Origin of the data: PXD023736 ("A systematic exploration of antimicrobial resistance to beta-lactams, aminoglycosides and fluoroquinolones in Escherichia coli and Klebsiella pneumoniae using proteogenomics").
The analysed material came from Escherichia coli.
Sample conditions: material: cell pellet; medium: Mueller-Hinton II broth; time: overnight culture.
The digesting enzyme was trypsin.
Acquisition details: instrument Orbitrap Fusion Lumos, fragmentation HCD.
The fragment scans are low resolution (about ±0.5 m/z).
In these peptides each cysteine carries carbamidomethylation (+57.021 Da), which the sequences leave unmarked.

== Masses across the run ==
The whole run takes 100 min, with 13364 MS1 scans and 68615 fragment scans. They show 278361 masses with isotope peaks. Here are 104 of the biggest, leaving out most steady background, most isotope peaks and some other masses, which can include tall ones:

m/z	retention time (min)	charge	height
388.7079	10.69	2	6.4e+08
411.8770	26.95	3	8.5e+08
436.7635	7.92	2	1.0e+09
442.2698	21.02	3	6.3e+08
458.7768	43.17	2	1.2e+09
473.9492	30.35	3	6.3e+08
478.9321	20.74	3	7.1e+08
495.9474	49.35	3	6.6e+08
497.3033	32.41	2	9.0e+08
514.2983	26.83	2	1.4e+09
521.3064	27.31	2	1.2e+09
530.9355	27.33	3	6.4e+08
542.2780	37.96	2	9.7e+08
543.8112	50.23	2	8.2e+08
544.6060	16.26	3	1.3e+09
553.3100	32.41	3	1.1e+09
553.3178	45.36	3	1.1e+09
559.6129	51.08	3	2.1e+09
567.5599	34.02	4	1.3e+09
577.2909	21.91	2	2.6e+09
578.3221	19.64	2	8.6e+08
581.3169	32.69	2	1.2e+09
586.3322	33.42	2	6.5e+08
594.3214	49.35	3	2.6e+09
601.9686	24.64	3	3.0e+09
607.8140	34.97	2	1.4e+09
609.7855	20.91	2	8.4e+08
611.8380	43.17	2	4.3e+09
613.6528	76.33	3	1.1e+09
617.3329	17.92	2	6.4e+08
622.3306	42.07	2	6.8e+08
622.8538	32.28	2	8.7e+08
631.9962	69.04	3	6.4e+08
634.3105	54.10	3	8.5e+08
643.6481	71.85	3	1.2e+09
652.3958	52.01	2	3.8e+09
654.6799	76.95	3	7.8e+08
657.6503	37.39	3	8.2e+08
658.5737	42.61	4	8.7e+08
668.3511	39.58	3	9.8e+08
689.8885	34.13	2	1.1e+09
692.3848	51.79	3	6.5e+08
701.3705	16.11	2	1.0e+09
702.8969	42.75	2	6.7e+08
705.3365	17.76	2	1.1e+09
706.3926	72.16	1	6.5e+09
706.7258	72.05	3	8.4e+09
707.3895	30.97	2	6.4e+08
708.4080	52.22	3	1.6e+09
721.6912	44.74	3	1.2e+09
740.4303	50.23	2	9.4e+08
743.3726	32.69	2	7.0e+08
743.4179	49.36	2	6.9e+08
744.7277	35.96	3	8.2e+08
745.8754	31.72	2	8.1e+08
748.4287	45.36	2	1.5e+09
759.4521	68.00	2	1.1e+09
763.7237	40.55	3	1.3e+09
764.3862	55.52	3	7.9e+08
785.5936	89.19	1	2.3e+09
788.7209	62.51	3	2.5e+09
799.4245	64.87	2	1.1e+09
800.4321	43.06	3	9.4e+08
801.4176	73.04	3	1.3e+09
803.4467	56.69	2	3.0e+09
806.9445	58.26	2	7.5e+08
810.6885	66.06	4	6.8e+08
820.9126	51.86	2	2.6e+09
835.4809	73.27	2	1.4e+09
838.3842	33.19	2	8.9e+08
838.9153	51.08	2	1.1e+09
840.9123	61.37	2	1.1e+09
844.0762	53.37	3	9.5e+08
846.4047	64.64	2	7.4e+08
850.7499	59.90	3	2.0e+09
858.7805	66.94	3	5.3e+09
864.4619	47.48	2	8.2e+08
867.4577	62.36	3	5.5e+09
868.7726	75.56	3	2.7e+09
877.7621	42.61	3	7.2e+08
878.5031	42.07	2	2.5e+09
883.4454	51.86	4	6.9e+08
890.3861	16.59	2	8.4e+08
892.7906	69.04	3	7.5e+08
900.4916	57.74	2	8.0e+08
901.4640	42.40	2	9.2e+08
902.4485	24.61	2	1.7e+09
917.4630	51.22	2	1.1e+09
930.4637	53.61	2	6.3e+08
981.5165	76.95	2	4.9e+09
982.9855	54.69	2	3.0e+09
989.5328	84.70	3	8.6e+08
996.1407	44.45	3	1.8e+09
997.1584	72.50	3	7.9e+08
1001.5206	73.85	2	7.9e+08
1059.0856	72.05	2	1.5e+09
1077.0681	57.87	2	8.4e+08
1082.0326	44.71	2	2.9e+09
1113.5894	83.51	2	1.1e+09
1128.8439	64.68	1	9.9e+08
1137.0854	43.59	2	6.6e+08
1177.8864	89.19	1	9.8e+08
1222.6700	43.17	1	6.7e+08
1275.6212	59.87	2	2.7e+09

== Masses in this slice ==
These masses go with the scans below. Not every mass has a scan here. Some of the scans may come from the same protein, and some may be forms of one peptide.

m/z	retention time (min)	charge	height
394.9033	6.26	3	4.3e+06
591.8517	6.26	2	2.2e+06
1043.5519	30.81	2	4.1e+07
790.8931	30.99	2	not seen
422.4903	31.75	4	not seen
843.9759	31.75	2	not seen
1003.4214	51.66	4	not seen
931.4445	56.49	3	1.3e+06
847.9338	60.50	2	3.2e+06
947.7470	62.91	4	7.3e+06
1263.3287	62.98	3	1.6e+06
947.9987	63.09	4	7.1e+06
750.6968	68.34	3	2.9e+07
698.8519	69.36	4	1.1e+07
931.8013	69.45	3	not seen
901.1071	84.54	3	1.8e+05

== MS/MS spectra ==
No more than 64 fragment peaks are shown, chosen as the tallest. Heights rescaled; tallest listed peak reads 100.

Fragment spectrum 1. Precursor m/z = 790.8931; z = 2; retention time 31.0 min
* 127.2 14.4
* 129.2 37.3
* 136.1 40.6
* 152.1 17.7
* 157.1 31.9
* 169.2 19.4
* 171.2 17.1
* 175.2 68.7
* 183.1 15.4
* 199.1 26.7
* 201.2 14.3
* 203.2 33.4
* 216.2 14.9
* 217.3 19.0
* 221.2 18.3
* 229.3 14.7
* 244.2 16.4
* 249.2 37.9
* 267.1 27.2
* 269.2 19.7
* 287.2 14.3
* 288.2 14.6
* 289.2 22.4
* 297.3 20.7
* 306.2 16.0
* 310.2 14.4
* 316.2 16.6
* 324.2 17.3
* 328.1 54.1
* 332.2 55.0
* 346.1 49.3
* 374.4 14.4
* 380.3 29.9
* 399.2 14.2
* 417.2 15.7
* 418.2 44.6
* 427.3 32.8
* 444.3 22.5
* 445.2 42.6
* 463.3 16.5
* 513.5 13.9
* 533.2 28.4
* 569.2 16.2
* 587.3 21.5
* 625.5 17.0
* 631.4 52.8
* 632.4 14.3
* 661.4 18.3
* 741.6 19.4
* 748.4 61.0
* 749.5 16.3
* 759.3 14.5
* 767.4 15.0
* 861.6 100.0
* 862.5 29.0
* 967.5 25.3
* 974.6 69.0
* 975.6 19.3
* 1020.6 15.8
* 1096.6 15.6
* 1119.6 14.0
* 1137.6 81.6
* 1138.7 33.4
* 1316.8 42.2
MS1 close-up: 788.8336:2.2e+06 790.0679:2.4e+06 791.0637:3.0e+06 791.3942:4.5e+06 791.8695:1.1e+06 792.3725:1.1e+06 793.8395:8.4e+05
Assignment: AMEIVYDEADLRR (0.65)
From: Carbamoyl phosphate synthase large chain (carB, P00968), if the peptide is right
Ions assigned: 444.3 y3 +LRR, 759.3 y6 +EAD, 380.3 y6++, 625.5 y10++, 203.2 b2 +AM, 332.2 b3 +E, 445.2 b4 +I, 1137.6 b10, 157.1 y1-H2O, 1020.6 y8-NH3, 427.3 b4-H2O, 417.2 a4, 175.2 y1 or a2, 136.1 Y immonium, 1138.7 b10 isotope

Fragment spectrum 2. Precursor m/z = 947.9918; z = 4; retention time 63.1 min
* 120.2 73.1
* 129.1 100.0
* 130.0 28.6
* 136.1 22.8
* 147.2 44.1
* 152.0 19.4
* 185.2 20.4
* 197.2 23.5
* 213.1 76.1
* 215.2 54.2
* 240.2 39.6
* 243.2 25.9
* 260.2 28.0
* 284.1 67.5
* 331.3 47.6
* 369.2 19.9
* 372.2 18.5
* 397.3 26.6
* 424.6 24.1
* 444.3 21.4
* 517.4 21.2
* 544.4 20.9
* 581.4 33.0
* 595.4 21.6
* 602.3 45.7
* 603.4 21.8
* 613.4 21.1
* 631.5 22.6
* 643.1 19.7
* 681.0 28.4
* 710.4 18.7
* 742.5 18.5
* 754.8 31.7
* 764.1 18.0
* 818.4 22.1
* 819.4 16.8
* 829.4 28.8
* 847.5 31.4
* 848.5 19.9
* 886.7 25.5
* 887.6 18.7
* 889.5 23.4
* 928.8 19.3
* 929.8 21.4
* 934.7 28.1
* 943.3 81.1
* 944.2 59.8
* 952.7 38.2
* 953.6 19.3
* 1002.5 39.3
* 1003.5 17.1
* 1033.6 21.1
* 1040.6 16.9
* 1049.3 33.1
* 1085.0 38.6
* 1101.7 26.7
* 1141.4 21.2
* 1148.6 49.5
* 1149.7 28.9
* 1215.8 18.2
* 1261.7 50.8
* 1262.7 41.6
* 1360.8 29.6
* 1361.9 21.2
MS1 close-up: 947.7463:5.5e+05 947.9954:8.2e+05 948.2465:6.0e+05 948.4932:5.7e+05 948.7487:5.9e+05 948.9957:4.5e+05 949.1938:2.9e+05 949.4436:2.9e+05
Assignment: ELEKLEN[Deamidated]SLGGIKDMGGLPDALFVIDADHEHIAIK (0.60); ELEKLENSLGGIKDMGGLPDALFVIDADHEHIAIK at M+1 (0.15)
From: Small ribosomal subunit protein uS2 (rpsB, P0A7V2), if the peptide is right
Ions assigned under the best match: 147.2 y1 +K, 260.2 y2 +I, 331.3 y3 +A, 444.3 y4 +I, 581.4 y5 +H, 710.4 y6 +E, 847.5 y7 +H, 424.6 y7++, 1033.6 y9 +AD, 517.4 y9++, 1148.6 y10 +D, 1261.7 y11 +I, 631.5 y11++, 1360.8 y12 +V, 681.0 y12++, 952.7 y17++, 372.2 b3 +ELE, 613.4 b5 +KL, 742.5 b6 +E, 643.1 b12++, 1085.0 b21++, 129.1 y1-H2O, 595.4 b5-H2O, 934.7 b18-H2O++, 215.2 a2, 243.2 b2 or y2-NH3, 754.8 y21+++ or y13++, 829.4 a7 or y7-H2O, 1040.6 b20-H2O++ or b9-NH3, 120.2 F immonium, 848.5 y7 isotope, 1149.7 y10 isotope, 1262.7 y11 isotope, 1361.9 y12 isotope

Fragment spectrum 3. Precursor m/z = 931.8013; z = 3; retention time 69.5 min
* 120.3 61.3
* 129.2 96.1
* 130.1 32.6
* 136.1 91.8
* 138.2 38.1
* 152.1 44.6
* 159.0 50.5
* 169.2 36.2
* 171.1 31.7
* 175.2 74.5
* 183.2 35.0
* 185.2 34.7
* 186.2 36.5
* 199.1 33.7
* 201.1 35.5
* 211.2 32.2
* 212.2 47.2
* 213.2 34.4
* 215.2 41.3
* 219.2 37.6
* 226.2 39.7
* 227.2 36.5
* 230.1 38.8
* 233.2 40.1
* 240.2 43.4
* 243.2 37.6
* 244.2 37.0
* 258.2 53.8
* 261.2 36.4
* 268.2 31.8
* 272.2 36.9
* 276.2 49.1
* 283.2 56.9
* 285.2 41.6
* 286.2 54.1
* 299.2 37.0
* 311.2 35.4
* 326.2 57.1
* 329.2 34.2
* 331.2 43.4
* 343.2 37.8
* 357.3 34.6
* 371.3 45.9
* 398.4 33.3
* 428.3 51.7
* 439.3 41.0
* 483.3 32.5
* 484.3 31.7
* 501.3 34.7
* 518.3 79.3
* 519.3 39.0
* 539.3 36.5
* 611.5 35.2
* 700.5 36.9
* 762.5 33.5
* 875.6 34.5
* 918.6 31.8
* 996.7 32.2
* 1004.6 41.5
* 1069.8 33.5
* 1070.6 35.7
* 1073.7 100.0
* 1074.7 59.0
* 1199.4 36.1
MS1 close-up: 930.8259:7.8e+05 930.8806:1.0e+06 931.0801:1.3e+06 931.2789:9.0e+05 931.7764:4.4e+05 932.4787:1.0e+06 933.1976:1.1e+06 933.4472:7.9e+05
Assignment: unknown

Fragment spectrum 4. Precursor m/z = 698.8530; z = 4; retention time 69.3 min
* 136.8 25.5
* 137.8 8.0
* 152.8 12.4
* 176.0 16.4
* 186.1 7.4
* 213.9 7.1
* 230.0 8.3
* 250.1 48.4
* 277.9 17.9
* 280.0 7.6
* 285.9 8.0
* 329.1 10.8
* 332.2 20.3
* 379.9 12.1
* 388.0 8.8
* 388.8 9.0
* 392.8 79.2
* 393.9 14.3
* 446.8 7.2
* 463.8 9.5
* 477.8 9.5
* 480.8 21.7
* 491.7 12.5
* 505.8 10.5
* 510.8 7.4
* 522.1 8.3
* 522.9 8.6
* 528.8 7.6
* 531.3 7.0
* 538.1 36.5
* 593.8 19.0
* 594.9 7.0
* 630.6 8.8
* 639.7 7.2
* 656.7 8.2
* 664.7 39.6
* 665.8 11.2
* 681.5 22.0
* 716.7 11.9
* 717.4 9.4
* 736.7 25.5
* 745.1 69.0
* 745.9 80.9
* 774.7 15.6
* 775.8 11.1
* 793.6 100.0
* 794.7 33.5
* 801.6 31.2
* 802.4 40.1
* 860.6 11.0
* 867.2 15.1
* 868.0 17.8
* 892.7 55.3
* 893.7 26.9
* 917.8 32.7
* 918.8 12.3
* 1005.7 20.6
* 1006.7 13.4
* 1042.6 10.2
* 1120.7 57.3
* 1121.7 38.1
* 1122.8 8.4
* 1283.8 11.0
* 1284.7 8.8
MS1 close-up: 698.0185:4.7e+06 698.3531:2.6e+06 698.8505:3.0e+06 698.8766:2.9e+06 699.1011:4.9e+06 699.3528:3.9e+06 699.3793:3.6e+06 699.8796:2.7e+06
Assignment: QGVLEEFGVTMIGATADAIDKAEDRR (0.90)
From: Carbamoyl phosphate synthase large chain (carB, P00968)
Ions assigned: 388.0 y6++, 630.6 y11++, 745.1 y14++ +GAT, 801.6 y15++ +I, 867.2 y16++ +M, 917.8 y17++ +T, 186.1 b2 +QG, 681.5 b13++, 1042.6 b10-H2O, 716.7 y13++ or b14++, 860.6 b17++ or b8

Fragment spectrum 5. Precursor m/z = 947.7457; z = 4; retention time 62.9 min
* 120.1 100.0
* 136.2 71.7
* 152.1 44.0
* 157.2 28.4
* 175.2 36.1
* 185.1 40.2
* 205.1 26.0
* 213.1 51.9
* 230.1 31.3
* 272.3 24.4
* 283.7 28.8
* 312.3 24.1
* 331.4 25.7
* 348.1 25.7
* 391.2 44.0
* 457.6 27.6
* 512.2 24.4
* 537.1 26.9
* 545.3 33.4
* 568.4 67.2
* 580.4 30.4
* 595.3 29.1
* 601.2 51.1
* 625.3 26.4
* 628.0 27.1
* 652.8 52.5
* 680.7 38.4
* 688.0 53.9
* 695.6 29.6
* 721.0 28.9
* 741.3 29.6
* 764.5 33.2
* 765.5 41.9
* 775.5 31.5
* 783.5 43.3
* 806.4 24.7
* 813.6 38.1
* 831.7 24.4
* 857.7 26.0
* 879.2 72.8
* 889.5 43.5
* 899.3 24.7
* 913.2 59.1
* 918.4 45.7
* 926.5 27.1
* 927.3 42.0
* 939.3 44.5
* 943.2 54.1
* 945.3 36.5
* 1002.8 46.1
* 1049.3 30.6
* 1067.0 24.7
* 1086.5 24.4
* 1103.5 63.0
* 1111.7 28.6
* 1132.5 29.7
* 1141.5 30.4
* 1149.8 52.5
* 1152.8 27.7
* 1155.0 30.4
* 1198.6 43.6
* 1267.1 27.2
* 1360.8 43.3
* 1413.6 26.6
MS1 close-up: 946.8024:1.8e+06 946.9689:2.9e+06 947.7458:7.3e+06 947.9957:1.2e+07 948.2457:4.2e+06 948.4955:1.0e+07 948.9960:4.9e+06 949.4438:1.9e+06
Assignment: ELEKLENSLGGIKDMGGLPDALFVIDADHEHIAIK (0.60)
From: Small ribosomal subunit protein uS2 (rpsB, P0A7V2), if the peptide is right
Ions assigned: 331.4 y3 +AIK, 1360.8 y12, 857.7 b16++, 1049.3 b20++, 1141.5 b22++ +AL, 1413.6 b27++, 595.3 b5-H2O, 926.5 b8-NH3, 1132.5 b22-H2O++ or b22-NH3++, 120.1 F immonium

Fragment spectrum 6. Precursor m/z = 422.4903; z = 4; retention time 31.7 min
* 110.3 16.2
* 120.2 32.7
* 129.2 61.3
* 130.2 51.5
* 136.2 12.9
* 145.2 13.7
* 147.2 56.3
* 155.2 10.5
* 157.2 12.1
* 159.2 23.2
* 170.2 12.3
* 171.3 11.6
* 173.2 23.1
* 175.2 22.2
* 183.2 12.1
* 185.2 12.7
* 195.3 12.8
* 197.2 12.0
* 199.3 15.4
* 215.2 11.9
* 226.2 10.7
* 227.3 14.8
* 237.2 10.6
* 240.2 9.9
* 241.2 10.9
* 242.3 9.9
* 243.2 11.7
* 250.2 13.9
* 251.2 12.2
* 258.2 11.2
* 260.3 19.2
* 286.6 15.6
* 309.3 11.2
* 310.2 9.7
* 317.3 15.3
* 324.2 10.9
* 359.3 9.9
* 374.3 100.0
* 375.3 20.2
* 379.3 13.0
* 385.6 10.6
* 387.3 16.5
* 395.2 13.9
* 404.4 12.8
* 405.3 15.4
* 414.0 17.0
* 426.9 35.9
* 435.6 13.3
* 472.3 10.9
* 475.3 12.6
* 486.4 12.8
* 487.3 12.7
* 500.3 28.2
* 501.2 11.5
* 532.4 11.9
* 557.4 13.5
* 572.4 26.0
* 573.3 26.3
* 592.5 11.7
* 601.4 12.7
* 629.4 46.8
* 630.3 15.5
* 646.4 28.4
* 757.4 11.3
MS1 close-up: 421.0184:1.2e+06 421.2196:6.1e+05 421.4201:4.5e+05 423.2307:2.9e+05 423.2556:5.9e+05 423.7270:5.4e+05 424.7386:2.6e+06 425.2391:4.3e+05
Assignment: TRELEKLENSLGGIK (0.99)
From: Small ribosomal subunit protein uS2 (rpsB, P0A7V2)
Ions assigned: 147.2 y1 +K, 260.3 y2 +I, 317.3 y3 +G, 374.3 y4 +G, 258.2 b2 +TR, 387.3 b3 +E, 629.4 b5 +LE, 757.4 b6 +K, 379.3 b6++, 129.2 y1-H2O, 243.2 y2-NH3, 240.2 b2-H2O, 241.2 b2-NH3, 426.9 b7-H2O++, 359.3 a3, 500.3 b4 or b8++, 557.4 b9++ or y6-NH3, 375.3 y4 isotope, 630.3 b5 isotope

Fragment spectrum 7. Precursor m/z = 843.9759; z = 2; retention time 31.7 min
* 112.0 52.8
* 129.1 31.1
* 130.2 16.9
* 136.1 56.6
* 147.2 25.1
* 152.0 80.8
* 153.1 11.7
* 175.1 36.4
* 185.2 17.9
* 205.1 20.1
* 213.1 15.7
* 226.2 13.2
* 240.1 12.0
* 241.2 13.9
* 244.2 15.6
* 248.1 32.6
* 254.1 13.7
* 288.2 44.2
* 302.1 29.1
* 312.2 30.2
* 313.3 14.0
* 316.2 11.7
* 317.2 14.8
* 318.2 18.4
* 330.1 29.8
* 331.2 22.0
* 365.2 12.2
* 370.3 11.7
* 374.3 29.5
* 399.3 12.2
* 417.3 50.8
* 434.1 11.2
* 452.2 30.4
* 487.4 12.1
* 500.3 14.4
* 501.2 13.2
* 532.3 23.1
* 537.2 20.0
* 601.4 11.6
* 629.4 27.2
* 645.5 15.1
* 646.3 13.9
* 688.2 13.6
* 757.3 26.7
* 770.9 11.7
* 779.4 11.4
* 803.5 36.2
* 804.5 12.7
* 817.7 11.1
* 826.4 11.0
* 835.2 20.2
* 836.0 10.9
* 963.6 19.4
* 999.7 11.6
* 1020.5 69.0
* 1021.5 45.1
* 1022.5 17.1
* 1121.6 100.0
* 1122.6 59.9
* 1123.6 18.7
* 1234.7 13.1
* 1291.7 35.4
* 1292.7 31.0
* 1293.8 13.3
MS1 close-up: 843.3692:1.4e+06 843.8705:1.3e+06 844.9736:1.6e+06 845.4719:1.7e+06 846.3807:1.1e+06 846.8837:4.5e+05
Same neutral mass as scan 6, in a different charge state and at about the same time. The peaks in common include that scan's b5, b6, y1, y3 and y4.
Assignment: TRELEKLENSLGGIK (0.90)
From: Small ribosomal subunit protein uS2 (rpsB, P0A7V2)
Ions assigned: 147.2 y1 +K, 317.2 y3 +GI, 374.3 y4 +G, 487.4 y5 +L, 688.2 y7 +NS, 817.7 y8 +E, 500.3 b4, 629.4 b5 +E, 757.3 b6 +K, 999.7 b8 +LE, 129.1 y1-H2O, 240.1 b2-H2O, 241.2 b2-NH3, 370.3 b3-NH3, 601.4 a5, 835.2 prec-H2O++

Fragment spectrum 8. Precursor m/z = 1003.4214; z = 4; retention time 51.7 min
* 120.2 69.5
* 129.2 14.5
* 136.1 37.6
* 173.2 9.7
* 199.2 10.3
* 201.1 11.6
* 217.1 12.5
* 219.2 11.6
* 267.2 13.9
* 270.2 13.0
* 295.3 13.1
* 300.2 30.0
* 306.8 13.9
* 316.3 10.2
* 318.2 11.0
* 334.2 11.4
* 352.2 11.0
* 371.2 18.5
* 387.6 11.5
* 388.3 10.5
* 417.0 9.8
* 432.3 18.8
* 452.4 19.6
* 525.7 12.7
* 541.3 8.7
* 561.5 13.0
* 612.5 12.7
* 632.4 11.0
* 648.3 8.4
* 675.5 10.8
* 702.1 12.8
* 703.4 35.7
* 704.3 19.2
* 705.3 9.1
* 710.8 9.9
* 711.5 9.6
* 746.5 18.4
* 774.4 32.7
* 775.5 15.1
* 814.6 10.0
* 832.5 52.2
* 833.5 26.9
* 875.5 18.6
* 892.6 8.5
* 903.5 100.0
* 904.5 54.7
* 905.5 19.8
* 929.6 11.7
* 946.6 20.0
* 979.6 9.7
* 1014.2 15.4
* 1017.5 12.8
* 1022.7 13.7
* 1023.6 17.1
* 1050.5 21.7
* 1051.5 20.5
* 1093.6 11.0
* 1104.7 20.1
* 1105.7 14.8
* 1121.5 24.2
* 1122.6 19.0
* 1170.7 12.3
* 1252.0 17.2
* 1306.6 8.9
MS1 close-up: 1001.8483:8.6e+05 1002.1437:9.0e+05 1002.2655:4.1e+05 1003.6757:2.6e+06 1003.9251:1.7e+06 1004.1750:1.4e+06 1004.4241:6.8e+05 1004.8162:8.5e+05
Assignment: RVDTCAAEFATDTAYMYSTYEEECEANPSTDREK (0.99)
From: Carbamoyl phosphate synthase large chain (carB, P00968)
Ions assigned: 432.3 y3 +REK, 648.3 y5 +TD, 832.5 y7 +PS, 946.6 y8 +N, 1017.5 y9 +A, 1306.6 y11 +CE, 979.6 y16++, 1104.7 y18++ +YS, 371.2 b3 +RVD, 632.4 b5 +TC, 703.4 b6 +A, 352.2 b6++, 774.4 b7 +A, 903.5 b8 +E, 452.4 b8++, 1050.5 b9 +F, 525.7 b9++, 1121.5 b10 +A, 561.5 b10++, 875.5 a8, 129.2 a1 or y1-H2O, 120.2 F immonium, 136.1 Y immonium, 704.3 b6 isotope, 775.5 b7 isotope, 833.5 y7 isotope, 904.5 b8 isotope, 1122.6 b10 isotope

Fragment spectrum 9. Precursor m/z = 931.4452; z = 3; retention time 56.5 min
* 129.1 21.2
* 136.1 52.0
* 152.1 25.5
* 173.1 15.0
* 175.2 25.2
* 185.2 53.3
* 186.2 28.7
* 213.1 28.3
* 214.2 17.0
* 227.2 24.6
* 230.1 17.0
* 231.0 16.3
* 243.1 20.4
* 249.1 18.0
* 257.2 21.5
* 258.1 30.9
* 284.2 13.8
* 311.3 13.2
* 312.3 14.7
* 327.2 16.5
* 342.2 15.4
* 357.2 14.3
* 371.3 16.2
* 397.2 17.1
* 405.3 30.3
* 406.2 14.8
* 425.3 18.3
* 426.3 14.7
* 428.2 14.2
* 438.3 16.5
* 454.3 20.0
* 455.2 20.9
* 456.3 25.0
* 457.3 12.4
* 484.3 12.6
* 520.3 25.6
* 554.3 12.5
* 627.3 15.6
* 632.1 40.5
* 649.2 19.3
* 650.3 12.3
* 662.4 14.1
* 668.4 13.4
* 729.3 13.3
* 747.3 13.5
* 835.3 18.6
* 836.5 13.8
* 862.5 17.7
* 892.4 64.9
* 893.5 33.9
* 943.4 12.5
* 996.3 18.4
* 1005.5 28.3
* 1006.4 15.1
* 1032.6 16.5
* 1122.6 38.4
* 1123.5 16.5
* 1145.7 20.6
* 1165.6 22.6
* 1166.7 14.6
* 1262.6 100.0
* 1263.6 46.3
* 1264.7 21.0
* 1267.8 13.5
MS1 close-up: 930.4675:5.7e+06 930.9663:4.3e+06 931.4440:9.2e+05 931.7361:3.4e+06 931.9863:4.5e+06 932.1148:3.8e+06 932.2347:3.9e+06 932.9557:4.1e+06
Assignment: IVGGQPLTYGQSITDPCLGWEDTER (0.99)
From: Phospho-2-dehydro-3-deoxyheptonate aldolase, Trp-sensitive (aroH, Q8X5W4)
Ions assigned: 175.2 y1 +R, 405.3 y3 +TE, 520.3 y4 +D, 835.3 y6 +WE, 892.4 y7 +G, 1005.5 y8 +L, 1165.6 y9 +C, 1262.6 y10 +P, 632.1 y10++, 213.1 b2 +IV, 327.2 b4 +GG, 455.2 b5 +Q, 438.3 b5-NH3, 185.2 a2, 649.2 y5 or b13-H2O++, 136.1 Y immonium, 893.5 y7 isotope, 1006.4 y8 isotope, 1166.7 y9 isotope, 1263.6 y10 isotope

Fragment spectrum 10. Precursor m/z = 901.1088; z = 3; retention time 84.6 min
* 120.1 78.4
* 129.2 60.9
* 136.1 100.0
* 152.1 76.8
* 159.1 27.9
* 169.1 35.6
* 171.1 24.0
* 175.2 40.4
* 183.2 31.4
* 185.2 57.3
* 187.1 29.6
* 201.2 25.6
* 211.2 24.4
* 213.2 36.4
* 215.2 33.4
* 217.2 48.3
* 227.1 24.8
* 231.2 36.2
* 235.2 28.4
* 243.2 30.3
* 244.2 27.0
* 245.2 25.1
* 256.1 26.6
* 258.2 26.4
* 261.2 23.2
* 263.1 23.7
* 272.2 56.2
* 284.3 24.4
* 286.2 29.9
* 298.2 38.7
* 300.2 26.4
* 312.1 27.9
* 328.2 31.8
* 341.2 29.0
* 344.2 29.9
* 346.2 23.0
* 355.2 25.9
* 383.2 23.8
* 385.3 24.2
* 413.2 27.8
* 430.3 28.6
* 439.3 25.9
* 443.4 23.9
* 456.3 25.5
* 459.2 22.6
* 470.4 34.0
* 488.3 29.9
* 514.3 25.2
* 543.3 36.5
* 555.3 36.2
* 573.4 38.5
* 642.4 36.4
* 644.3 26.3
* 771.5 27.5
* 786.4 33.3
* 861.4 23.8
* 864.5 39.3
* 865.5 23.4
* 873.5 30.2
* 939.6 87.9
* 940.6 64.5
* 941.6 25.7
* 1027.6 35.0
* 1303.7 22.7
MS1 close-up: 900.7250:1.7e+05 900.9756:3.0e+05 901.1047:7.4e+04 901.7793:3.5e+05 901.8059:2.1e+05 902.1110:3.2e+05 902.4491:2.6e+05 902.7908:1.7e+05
Assignment: DQPVGFMLLSGQHMDALFIDPDVR (0.50)
From: Peptidyl-lysine N-acetyltransferase YjaB (yjaB, P09163), if the peptide is right
Ions assigned: 175.2 y1 +R, 861.4 y7, 341.2 b3 +DQP, 171.1 b3++, 644.3 b6 +VGF, 771.5 b14++, 864.5 b16++ +DA, 256.1 y2-H2O, 227.1 b2-NH3, 120.1 F immonium

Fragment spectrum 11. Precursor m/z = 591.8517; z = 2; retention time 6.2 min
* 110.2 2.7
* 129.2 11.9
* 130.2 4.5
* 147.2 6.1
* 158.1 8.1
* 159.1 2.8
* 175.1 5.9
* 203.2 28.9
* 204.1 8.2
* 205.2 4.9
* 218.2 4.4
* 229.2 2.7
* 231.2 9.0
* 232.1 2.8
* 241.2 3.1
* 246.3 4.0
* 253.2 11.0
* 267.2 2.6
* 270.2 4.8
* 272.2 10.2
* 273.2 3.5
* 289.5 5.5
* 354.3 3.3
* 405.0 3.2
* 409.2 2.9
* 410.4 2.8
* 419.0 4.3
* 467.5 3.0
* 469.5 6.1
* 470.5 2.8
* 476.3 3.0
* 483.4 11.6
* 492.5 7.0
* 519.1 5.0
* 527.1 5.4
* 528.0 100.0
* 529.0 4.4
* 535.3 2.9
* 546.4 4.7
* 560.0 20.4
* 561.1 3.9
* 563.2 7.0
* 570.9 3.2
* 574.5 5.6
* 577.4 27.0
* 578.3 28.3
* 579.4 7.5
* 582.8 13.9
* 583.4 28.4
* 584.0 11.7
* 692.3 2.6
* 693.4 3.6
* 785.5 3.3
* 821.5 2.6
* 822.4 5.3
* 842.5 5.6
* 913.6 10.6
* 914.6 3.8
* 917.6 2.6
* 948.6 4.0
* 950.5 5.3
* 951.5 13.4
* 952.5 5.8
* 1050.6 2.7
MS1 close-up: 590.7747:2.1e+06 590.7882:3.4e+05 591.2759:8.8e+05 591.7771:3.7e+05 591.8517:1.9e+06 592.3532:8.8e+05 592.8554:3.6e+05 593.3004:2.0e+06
Assignment: LRAPLREEAK (0.99)
From: Peptidyl-tRNA hydrolase (pth, P0A7D3)
Ions assigned: 147.2 y1 +K, 218.2 y2 +A, 476.3 y4 +EE, 842.5 y7 +PLR, 913.6 y8 +A, 270.2 b2 +LR, 483.4 b8++, 129.2 y1-H2O, 253.2 b2-NH3, 948.6 b8-NH3, 582.8 prec-H2O++, 914.6 y8 isotope

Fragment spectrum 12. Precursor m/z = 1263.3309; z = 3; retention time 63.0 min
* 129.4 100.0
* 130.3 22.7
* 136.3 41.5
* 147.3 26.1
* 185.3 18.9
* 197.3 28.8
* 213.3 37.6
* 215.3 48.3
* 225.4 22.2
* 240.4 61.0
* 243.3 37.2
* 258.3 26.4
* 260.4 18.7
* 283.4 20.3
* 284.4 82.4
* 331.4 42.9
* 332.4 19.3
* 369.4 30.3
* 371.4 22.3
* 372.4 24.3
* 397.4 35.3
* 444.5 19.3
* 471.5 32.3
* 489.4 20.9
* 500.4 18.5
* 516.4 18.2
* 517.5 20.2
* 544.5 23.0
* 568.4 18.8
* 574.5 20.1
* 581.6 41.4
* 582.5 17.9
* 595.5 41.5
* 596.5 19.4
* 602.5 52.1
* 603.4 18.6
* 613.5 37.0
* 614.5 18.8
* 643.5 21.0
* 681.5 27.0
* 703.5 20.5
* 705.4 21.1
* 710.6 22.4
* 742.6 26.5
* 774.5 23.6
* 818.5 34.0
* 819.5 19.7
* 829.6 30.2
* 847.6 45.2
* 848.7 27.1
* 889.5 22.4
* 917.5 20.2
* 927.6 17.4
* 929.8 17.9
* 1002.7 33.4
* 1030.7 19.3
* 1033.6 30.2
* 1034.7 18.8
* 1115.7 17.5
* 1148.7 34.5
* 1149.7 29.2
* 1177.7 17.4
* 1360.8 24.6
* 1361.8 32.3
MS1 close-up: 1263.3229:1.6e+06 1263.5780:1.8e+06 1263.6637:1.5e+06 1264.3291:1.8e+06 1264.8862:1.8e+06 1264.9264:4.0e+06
Assignment: ELEKLENSLGGIKDMGGLPDALFVIDADHEHIAIK (0.90)
From: Small ribosomal subunit protein uS2 (rpsB, P0A7V2)
Ions assigned: 147.3 y1 +K, 260.4 y2 +I, 331.4 y3 +A, 444.5 y4 +I, 581.6 y5 +H, 710.6 y6 +E, 847.6 y7 +H, 1033.6 y9 +AD, 517.5 y9++, 1148.7 y10 +D, 1360.8 y12 +VI, 243.3 b2 +EL, 372.4 b3 +E, 500.4 b4 +K, 613.5 b5 +L, 742.6 b6 +E, 1115.7 b31+++, 595.5 b5-H2O, 215.3 a2, 829.6 b15++ or y7-H2O, 582.5 y5 isotope, 614.5 b5 isotope, 848.7 y7 isotope, 1034.7 y9 isotope, 1149.7 y10 isotope

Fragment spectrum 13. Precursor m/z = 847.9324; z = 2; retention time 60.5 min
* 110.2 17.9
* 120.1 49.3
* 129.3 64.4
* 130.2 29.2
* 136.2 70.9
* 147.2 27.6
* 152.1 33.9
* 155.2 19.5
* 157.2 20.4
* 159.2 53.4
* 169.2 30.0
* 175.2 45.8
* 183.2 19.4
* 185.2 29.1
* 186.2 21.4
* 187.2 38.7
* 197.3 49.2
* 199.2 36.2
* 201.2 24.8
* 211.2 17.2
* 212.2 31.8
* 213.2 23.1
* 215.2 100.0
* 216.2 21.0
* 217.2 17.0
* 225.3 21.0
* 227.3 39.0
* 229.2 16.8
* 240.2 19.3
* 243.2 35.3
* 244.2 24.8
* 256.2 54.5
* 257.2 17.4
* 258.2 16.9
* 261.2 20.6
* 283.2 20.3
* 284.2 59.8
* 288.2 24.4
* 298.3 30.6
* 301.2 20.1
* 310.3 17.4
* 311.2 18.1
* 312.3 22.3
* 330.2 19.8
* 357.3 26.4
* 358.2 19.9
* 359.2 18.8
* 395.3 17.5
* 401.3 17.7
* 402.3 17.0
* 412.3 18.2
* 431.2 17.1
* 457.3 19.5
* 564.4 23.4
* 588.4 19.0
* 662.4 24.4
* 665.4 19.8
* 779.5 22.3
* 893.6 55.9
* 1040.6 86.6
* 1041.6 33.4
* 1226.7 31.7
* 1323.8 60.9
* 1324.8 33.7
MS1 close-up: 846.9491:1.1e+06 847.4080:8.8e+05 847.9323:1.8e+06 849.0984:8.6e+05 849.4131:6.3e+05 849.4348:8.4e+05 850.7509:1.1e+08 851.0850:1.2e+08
Assignment: EIEPWFNNTYILR (0.99)
From: Transcriptional regulatory protein YpdB (ypdB, P0AE40)
Ions assigned: 175.2 y1 +R, 288.2 y2 +L, 401.3 y3 +I, 564.4 y4 +Y, 665.4 y5 +T, 779.5 y6 +N, 893.6 y7 +N, 1040.6 y8 +F, 1226.7 y9 +W, 1323.8 y10 +P, 662.4 y10++, 243.2 b2 +EI, 157.2 y1-H2O, 225.3 b2-H2O, 215.2 a2, 120.1 F immonium, 136.2 Y immonium, 159.2 W immonium, 1041.6 y8 isotope, 1324.8 y10 isotope

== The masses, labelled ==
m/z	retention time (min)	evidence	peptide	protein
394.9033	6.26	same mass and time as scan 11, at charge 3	LRAPLREEAK	pth
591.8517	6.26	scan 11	LRAPLREEAK	pth
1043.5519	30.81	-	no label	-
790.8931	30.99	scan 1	AMEIVYDEADLRR (uncertain)	carB, if the peptide is right
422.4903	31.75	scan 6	TRELEKLENSLGGIK	rpsB
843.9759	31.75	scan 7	TRELEKLENSLGGIK	rpsB
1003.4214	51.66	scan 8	RVDTCAAEFATDTAYMYSTYEEECEANPSTDREK	carB
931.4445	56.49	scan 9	IVGGQPLTYGQSITDPCLGWEDTER	aroH
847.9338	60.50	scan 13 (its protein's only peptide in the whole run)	EIEPWFNNTYILR	ypdB (rests on one peptide)
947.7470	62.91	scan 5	ELEKLENSLGGIKDMGGLPDALFVIDADHEHIAIK (uncertain)	rpsB, if the peptide is right
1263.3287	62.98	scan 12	ELEKLENSLGGIKDMGGLPDALFVIDADHEHIAIK	rpsB
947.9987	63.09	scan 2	ELEKLEN[Deamidated]SLGGIKDMGGLPDALFVIDADHEHIAIK (uncertain)	rpsB, if the peptide is right
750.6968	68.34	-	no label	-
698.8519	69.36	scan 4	QGVLEEFGVTMIGATADAIDKAEDRR	carB
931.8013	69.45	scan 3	no label	-
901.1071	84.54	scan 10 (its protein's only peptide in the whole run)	DQPVGFMLLSGQHMDALFIDPDVR (uncertain)	yjaB, if the peptide is right (rests on one peptide)

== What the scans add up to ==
- Scans 4 and 8: 2 peptides of Carbamoyl phosphate synthase large chain (carB, P00968). These scans cover residues 105-130 and 528-561 of its 1073 residues. Scan 1 may belong here too.
- Scans 6, 7 and 12: 2 peptides of Small ribosomal subunit protein uS2 (rpsB, P0A7V2). These scans cover residues 138-174 of its 241 residues. Scans 2 and 5 may belong here too.